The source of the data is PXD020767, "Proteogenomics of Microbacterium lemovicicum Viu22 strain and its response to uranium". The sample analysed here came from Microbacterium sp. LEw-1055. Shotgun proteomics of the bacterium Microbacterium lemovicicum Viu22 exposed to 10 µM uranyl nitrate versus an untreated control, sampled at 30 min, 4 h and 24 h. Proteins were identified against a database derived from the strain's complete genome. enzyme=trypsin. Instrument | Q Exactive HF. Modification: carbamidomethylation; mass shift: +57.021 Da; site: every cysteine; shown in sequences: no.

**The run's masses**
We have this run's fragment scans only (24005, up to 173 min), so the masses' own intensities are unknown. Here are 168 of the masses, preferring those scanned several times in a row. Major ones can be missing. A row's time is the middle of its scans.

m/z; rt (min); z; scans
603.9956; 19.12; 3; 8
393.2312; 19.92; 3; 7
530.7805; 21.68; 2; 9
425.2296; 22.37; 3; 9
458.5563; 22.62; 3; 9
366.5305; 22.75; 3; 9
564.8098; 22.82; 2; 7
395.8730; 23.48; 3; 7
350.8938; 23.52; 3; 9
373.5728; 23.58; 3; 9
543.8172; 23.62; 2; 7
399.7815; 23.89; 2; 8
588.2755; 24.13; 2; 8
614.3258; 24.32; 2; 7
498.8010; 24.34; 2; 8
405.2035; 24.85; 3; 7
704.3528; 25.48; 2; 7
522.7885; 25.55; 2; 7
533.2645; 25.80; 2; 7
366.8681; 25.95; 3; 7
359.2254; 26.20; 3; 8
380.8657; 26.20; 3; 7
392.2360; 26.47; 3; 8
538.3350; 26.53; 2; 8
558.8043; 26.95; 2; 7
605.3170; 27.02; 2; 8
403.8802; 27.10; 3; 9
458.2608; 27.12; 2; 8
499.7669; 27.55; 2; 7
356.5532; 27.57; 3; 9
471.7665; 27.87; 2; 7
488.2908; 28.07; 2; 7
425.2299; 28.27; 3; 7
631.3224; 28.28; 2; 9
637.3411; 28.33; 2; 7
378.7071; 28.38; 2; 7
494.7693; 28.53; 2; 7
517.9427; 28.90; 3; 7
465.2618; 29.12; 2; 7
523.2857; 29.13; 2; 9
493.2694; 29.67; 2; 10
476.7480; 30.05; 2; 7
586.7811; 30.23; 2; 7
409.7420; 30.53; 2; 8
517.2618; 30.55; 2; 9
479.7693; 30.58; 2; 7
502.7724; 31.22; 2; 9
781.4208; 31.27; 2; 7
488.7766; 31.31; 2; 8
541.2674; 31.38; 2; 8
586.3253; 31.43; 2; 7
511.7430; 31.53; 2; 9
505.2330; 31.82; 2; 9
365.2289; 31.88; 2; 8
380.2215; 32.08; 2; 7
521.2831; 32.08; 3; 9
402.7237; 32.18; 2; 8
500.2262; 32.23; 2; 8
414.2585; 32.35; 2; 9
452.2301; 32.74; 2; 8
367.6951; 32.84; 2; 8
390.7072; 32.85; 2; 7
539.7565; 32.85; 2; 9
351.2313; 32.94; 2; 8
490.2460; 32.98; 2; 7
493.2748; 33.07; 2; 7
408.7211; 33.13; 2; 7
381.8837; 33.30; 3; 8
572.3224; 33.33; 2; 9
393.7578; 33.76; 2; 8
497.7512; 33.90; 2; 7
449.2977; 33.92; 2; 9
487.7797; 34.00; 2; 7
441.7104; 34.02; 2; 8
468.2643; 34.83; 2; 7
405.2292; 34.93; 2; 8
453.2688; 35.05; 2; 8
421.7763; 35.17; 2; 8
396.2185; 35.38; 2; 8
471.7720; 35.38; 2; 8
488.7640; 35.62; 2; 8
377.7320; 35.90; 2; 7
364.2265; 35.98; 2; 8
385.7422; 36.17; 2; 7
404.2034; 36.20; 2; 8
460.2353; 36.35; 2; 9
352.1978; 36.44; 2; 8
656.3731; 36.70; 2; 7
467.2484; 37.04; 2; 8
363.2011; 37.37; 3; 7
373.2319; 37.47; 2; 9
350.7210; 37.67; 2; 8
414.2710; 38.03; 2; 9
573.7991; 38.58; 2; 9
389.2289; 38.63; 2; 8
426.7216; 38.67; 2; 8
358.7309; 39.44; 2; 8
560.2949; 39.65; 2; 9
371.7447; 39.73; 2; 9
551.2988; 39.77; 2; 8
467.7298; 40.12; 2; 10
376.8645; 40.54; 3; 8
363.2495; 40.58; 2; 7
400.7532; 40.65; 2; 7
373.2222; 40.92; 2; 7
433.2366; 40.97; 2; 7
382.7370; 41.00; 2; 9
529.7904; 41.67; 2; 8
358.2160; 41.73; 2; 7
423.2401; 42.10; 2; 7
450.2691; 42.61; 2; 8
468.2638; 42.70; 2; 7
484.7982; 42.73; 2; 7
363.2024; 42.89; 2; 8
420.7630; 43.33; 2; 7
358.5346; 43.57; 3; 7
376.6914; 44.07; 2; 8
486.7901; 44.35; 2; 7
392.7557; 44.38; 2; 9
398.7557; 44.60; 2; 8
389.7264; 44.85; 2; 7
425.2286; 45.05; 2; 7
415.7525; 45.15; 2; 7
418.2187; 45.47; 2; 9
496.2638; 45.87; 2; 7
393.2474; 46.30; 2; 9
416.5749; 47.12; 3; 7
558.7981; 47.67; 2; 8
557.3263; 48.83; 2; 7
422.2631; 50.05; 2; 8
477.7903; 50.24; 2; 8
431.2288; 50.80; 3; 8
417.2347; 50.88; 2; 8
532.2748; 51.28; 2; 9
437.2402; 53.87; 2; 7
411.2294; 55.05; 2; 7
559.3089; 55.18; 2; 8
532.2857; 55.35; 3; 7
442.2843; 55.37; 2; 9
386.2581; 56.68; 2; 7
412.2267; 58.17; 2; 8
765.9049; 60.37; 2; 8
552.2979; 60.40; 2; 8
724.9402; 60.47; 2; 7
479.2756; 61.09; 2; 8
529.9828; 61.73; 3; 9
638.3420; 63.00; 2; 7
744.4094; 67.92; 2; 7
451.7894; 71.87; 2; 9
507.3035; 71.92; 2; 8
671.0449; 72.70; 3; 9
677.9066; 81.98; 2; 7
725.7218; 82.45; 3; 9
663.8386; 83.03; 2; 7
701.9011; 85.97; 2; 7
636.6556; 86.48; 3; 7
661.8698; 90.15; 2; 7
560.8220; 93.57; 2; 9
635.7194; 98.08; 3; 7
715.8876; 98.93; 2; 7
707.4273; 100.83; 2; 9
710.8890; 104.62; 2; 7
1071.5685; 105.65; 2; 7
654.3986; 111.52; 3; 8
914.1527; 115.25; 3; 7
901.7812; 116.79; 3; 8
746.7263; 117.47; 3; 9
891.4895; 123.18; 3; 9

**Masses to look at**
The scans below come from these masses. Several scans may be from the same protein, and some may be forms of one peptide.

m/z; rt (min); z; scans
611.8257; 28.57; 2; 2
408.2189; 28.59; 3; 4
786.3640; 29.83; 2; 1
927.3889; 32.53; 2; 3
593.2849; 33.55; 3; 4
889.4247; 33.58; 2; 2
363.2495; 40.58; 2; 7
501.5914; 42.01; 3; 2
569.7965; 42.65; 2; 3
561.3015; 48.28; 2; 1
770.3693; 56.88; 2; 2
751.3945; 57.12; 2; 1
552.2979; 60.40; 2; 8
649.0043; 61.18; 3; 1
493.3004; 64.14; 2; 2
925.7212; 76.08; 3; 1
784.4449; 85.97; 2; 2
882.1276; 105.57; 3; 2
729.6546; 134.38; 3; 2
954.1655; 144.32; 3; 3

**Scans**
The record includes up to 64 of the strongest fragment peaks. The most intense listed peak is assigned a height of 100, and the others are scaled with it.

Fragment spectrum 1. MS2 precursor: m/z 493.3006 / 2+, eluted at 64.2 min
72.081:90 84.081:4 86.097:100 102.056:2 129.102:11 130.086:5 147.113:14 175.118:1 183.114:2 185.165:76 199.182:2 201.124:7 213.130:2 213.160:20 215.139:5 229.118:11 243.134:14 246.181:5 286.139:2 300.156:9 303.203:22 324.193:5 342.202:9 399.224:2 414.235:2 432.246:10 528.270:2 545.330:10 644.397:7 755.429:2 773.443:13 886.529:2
Marked peaks: y1 +K 147.11, y2 +V 246.18, y3 +G 303.20, y4 +E 432.25, y5 +L 545.33, y6 +V 644.40, y7 +E 773.44, y8 +L 886.53, b2 +VL 213.16, b3 +E 342.20, y1-H2O 129.10, y1-NH3 130.09, y4-H2O 414.24, y7-H2O 755.43, b3-H2O 324.19, a2 185.17, EV-CO internal 201.12, LE-CO internal 215.14, EV internal 229.12, LE internal 243.13, EGV internal 286.14, LEG internal 300.16, VLEG internal 399.22, imm(V) 72.08, imm(K-NH3) 84.08, imm(L/I) 86.10, imm(E) 102.06
Match: VLEVLEGVK, probability 99%

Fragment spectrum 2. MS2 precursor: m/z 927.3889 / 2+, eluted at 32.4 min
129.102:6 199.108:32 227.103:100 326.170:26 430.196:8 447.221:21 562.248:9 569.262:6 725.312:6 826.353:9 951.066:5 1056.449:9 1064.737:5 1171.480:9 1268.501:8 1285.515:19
Marked peaks: y4 447.22, y5 +D 562.25, y6 +Y 725.31, y7 +T 826.35, y9 +TE 1056.45, y10 +D 1171.48, y11 +N 1285.52, b6 569.26, y1-H2O 129.10, y4-NH3 430.20, y11-NH3 1268.50, PEV internal 326.17
Match: GGEPEVNDTETYDNGEK, probability 90%

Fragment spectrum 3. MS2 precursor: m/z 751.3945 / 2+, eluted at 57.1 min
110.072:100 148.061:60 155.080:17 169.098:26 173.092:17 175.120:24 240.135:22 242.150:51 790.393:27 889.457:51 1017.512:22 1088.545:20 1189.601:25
Marked peaks: y1 +R 175.12, y6 790.39, y7 +V 889.46, y8 +Q 1017.51, y9 +A 1088.55, y10 +T 1189.60, b3 +AGI 242.15, AT-H2O internal 155.08, AT internal 173.09
Match: AGIATAQVNQELMR, probability 99%

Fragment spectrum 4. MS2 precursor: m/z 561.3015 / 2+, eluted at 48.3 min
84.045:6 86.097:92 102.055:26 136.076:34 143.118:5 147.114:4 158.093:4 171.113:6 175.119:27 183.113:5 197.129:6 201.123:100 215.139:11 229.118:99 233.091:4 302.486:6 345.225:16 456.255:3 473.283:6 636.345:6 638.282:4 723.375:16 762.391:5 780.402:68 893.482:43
Marked peaks: y1 +R 175.12, y3 +GI 345.23, y4 +Q 473.28, y5 +Y 636.35, y6 +S 723.38, y7 +G 780.40, y8 +I 893.48, b2 +VE 229.12, y1-NH3 158.09, y4-NH3 456.26, y7-H2O 762.39, a2 201.12, IG-CO internal 143.12, IG internal 171.11, imm(E-H2O) 84.05, imm(L/I) 86.10, imm(E) 102.06, imm(Y) 136.08
Match: VEIGSYQGIR, probability 99%

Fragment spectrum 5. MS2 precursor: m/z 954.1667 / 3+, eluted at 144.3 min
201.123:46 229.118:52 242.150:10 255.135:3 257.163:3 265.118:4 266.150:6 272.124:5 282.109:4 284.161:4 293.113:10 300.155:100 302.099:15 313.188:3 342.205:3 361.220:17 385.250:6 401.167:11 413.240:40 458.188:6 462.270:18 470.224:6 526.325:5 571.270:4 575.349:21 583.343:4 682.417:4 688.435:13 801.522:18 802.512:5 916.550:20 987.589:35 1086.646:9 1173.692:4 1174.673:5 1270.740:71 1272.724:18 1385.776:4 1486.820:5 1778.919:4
Marked peaks: y3 +SVR 361.22, y4 +T 462.27, y5 +L 575.35, y6 +L 688.44, y7 +L 801.52, y8 +D 916.55, y9 +A 987.59, y10 +V 1086.65, y11 +S 1173.69, y12 +P 1270.74, y13 +D 1385.78, y14 +T 1486.82, y16 +YE 1778.92, b2 +DI 229.12, b3 +A 300.16, b4 +L 413.24, b5 +I 526.33, b6 +G 583.34, b7 +V 682.42, y2-NH3 257.16, a2 201.12, YE-CO internal 265.12, PSV-H2O internal 266.15, GVD internal 272.12, PSV internal 284.16, YE internal 293.11, DAD internal 302.10, DLL internal 342.21, VDAD internal 401.17, PSVAD internal 470.22
Match: DIALIGVDADVYETDPSVADLLLTSVR, probability 99%

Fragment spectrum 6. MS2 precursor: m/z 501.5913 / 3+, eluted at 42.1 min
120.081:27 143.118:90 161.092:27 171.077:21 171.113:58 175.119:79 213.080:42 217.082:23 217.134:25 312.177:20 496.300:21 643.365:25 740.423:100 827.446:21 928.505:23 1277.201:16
Marked peaks: y1 +R 175.12, y2 +H 312.18, y4 +AL 496.30, y5 +F 643.37, y6 +P 740.42, y7 +S 827.45, y8 +T 928.51, b2 +VA 171.11, a2 143.12, SE internal 217.08, imm(F) 120.08
Match: VATSSETSPFALHR, probability 99%

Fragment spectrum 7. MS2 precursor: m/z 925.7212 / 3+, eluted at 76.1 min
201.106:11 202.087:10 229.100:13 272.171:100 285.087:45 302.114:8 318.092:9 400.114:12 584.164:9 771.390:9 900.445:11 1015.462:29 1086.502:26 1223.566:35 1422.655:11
Marked peaks: y2 +PR 272.17, y7 771.39, y8 +E 900.45, y9 +D 1015.46, y10 +A 1086.50, y11 +H 1223.57, y13 +AQ 1422.66, b2 +WD 302.11, PM-CO internal 201.11, PM internal 229.10, DDS internal 318.09
Match: WDDSDDLDPMYAQHADEAVEAEPR, probability 90%

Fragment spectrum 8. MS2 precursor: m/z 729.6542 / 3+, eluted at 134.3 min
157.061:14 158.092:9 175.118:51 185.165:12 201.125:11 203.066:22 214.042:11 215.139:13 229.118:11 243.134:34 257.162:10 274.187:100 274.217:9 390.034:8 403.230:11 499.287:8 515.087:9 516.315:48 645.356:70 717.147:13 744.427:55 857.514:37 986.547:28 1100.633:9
Marked peaks: -
Match: unknown

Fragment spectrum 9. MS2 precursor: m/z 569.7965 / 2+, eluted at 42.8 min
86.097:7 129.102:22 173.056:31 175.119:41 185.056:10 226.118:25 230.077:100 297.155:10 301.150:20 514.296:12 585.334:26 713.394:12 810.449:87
Marked peaks: y1 +R 175.12, y4 +PLE 514.30, y5 +A 585.33, y6 +Q 713.39, y7 +P 810.45, b2 +DG 173.06, b3 +G 230.08, PQ internal 226.12, PQA internal 297.16, imm(L/I) 86.10
Match: DGGVPQAPLER, probability 99%

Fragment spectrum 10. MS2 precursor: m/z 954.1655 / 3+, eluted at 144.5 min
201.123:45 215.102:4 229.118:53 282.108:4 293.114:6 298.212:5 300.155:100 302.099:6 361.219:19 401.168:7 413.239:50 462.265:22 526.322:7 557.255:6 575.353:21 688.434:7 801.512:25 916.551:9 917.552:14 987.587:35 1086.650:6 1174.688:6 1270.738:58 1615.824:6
Same precursor as scan 5 and at about the same time. Shared peaks include scan 5's y4, y5, y6, y7, y8, y9, y10 and y12.
Marked peaks: y3 +SVR 361.22, y4 +T 462.27, y5 +L 575.35, y6 +L 688.43, y7 +L 801.51, y8 +D 916.55, y9 +A 987.59, y10 +V 1086.65, y12 +PS 1270.74, b2 +DI 229.12, b3 +A 300.16, b4 +L 413.24, b5 +I 526.32, a2 201.12, VD internal 215.10, YE internal 293.11, IAL internal 298.21, DAD internal 302.10, VDAD internal 401.17
Match: DIALIGVDADVYETDPSVADLLLTSVR, probability 99%

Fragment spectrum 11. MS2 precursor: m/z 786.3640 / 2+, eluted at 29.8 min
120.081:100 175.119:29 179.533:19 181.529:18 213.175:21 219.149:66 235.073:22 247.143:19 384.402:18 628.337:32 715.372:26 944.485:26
Marked peaks: y1 +R 175.12, y5 628.34, y6 +S 715.37, y8 +TQ 944.49, b2 +FV 247.14, a2 219.15, SM(ox) internal 235.07, imm(F) 120.08
Match: FVSM(ox)M(ox)TQSPEQVR, probability 90%

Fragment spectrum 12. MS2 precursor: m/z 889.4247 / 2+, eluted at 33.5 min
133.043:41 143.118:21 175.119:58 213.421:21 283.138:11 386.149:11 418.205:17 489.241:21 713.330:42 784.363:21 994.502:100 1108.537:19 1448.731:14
Marked peaks: y1 +R 175.12, y4 +GAD 418.21, y5 +A 489.24, y7 +SH 713.33, y8 +A 784.36, y10 +PL 994.50, y11 +N 1108.54, a2 143.12, PAN internal 283.14, CGPA internal 386.15, imm(C(cam)) 133.04
Match: AVCGPANNPLASHAGADR, probability 90%

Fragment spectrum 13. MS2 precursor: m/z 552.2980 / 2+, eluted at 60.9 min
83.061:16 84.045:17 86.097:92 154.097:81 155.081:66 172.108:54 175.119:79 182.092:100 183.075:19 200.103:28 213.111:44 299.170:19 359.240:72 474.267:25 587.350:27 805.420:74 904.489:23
Marked peaks: y1 +R 175.12, y3 +AI 359.24, y4 +D 474.27, y5 +I 587.35, y7 +SM 805.42, y8 +V 904.49, b2 +QA 200.10, b3 +V 299.17, b2-H2O 182.09, b2-NH3 183.08, a2 172.11, imm(Q-NH3) 84.05, imm(L/I) 86.10
Match: QAVSMIDAIR, probability 99%

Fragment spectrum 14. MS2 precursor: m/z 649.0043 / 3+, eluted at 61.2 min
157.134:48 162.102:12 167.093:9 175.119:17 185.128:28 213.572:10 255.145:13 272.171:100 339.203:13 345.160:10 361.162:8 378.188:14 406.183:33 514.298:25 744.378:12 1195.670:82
Marked peaks: y1 +R 175.12, y2 +P 272.17, y4 +IE 514.30, y10 1195.67, b2 +LA 185.13, b3 +C 345.16, y2-NH3 255.15, a2 157.13, PLQ internal 339.20, PNGH internal 406.18
Match: LACPNGHPLQLTEIEPR, probability 90%
Source protein: UvrABC system protein A (uvrA, A0A4Y3QQN8, Microbacterium testaceum)

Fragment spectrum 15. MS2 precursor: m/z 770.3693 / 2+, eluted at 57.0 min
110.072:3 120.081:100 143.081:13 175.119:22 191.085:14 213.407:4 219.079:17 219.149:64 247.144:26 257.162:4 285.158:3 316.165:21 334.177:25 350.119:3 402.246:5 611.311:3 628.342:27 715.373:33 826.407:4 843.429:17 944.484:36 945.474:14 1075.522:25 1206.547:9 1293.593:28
Relative to scan 11, the neutral mass is about 31.99 Da lighter. The peaks in common include scan 11's b2, y1, y5, y6 and y8.
Marked peaks: y1 +R 175.12, y3 +QV 402.25, y5 +PE 628.34, y6 +S 715.37, y7 +Q 843.43, y8 +T 944.48, y9 +M 1075.52, y11 +SM 1293.59, b2 +FV 247.14, b3 +S 334.18, y2-NH3 257.16, y5-NH3 611.31, y7-NH3 826.41, b3-H2O 316.17, a2 219.15, SM-CO internal 191.09, SM internal 219.08, SMM internal 350.12, imm(F) 120.08
Match: FVSMMTQSPEQVR, probability 99%

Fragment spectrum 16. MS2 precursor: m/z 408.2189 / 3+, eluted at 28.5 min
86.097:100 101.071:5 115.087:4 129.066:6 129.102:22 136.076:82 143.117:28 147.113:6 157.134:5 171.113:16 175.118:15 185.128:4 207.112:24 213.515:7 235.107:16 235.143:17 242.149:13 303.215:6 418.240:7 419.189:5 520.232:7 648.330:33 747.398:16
Marked peaks: y1 +K 147.11, y2 +R 303.22, y3 +D 418.24, y5 +TE 648.33, y6 +V 747.40, b2 +AG 129.07, b3 +L 242.15, y1-H2O 129.10, a2 101.07, GL-CO internal 143.12, LA-CO internal 157.13, GL internal 171.11, LA internal 185.13, AY-CO internal 207.11, AY internal 235.11, imm(L/I) 86.10, imm(Y) 136.08
Match: AGLAYVTEDRK, probability 99%

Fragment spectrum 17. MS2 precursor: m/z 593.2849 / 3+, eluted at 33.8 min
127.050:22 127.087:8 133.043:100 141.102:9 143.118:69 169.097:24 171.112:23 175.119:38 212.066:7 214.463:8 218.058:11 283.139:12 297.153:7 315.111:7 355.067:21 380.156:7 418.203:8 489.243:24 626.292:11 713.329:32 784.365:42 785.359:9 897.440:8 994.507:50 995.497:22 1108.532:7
The same neutral mass as scan 12, at another charge and at about the same time. Recurring here: scan 12's y1, y4, y5, y7, y8, y10 and y11.
Marked peaks: y1 +R 175.12, y4 +GAD 418.20, y5 +A 489.24, y6 +H 626.29, y7 +S 713.33, y8 +A 784.37, y9 +L 897.44, y10 +P 994.51, y11 +N 1108.53, b2 +AV 171.11, a2 143.12, PA-CO internal 141.10, PA internal 169.10, CG internal 218.06, PAN internal 283.14, CGP internal 315.11, imm(C(cam)) 133.04
Match: AVCGPANNPLASHAGADR, probability 99%

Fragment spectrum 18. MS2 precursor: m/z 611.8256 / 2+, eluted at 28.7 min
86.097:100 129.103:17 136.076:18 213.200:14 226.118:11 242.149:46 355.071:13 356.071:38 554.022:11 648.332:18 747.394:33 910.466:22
The same neutral mass as scan 16, in a different charge state and at about the same time. Recurring here: scan 16's b3, y5 and y6.
Marked peaks: y5 648.33, y6 +V 747.39, y7 +Y 910.47, b3 +AGL 242.15, y1-H2O 129.10, imm(L/I) 86.10, imm(Y) 136.08
Match: AGLAYVTEDRK, probability 90%

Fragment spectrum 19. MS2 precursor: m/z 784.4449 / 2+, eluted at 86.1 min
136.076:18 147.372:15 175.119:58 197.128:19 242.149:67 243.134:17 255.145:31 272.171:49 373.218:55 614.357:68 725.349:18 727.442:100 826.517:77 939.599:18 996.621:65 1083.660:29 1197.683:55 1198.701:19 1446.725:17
Marked peaks: y1 +R 175.12, y2 +P 272.17, y3 +T 373.22, y6 +GAI 614.36, y7 +L 727.44, y8 +V 826.52, y9 +L 939.60, y10 +G 996.62, y11 +S 1083.66, y12 +N 1197.68, b3 +GAL 242.15, y2-NH3 255.15, b8-NH3 725.35, LE internal 243.13
Match: GALENSGLVLGAITPR, probability 99%

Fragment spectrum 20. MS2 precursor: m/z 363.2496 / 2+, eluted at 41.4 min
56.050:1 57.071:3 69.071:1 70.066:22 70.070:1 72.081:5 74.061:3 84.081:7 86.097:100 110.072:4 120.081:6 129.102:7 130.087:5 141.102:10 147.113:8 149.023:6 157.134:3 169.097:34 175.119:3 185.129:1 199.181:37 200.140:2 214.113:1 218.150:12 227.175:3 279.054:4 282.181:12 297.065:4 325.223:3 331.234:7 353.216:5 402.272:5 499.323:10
Marked peaks: y1 +K 147.11, y2 +A 218.15, y3 +I 331.23, y4 +A 402.27, y5 +P 499.32, b2 +LI 227.18, y1-H2O 129.10, y1-NH3 130.09, y2-H2O 200.14, a2 199.18, PA-CO internal 141.10, AI-CO internal 157.13, PA internal 169.10, AI internal 185.13, IPA internal 282.18, PAIA internal 353.22, imm(P) 70.07, imm(K-NH3) 84.08, imm(L/I) 86.10
Match: LIPAIAK, probability 99%

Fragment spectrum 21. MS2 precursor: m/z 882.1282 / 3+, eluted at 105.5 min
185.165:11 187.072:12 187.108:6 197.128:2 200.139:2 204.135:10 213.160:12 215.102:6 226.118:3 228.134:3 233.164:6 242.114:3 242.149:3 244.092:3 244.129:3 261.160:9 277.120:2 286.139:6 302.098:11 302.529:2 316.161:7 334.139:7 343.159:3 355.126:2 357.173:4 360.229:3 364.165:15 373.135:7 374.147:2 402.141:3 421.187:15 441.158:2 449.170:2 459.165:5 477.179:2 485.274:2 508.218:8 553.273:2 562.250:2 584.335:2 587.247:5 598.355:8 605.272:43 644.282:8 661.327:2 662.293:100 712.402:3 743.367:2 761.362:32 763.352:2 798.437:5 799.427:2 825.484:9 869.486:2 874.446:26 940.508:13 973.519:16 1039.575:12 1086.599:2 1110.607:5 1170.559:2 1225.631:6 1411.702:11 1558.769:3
Marked peaks: y2 +GK 204.14, y3 +C 364.17, y4 +G 421.19, y5 +S 508.22, y6 +P 605.27, y7 +G 662.29, y8 +V 761.36, y9 +L 874.45, y10 +V 973.52, y11 +L 1086.60, b3 +AAV 242.15, b4 +D 357.17, b5 +K 485.27, b6 +L 598.36, b7 +N 712.40, b8 +L 825.48, b9 +D 940.51, b10 +V 1039.58, b11 +A 1110.61, b12 +D 1225.63, b14 +GE 1411.70, b15 +F 1558.77, y2-NH3 187.11, y7-H2O 644.28, LV-CO internal 185.17, AD internal 187.07, LN-CO internal 200.14, LV internal 213.16, VD internal 215.10, LN internal 228.13, FL-CO internal 233.16, GPS internal 242.11, ADG internal 244.09, DK internal 244.13, FL internal 261.16, EF internal 277.12, AVD internal 286.14, DGE internal 302.10, GEF internal 334.14, NLD internal 343.16, FLV internal 360.23, ADGE internal 373.14, PSGC internal 402.14, DGEF internal 449.17, PSGCG internal 459.17
Match: AAVDKLNLDVADGEFLVLVGPSGCGK, probability 99%

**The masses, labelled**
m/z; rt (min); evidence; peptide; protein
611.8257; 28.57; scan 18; AGLAYVTEDRK; -
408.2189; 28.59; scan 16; AGLAYVTEDRK; -
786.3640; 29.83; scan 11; FVSM(ox)M(ox)TQSPEQVR; -
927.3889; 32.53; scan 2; GGEPEVNDTETYDNGEK; -
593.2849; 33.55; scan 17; AVCGPANNPLASHAGADR; -
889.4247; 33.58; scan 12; AVCGPANNPLASHAGADR; -
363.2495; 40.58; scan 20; LIPAIAK; -
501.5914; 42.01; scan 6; VATSSETSPFALHR; -
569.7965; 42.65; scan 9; DGGVPQAPLER; -
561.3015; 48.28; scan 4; VEIGSYQGIR; -
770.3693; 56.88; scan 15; FVSMMTQSPEQVR; -
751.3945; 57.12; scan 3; AGIATAQVNQELMR; -
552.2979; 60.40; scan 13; QAVSMIDAIR; -
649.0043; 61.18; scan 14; LACPNGHPLQLTEIEPR; uvrA
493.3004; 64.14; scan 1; VLEVLEGVK; -
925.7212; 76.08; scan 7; WDDSDDLDPMYAQHADEAVEAEPR; -
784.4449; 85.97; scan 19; GALENSGLVLGAITPR; -
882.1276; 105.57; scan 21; AAVDKLNLDVADGEFLVLVGPSGCGK; -
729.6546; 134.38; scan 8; unlabelled; -
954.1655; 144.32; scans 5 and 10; DIALIGVDADVYETDPSVADLLLTSVR; -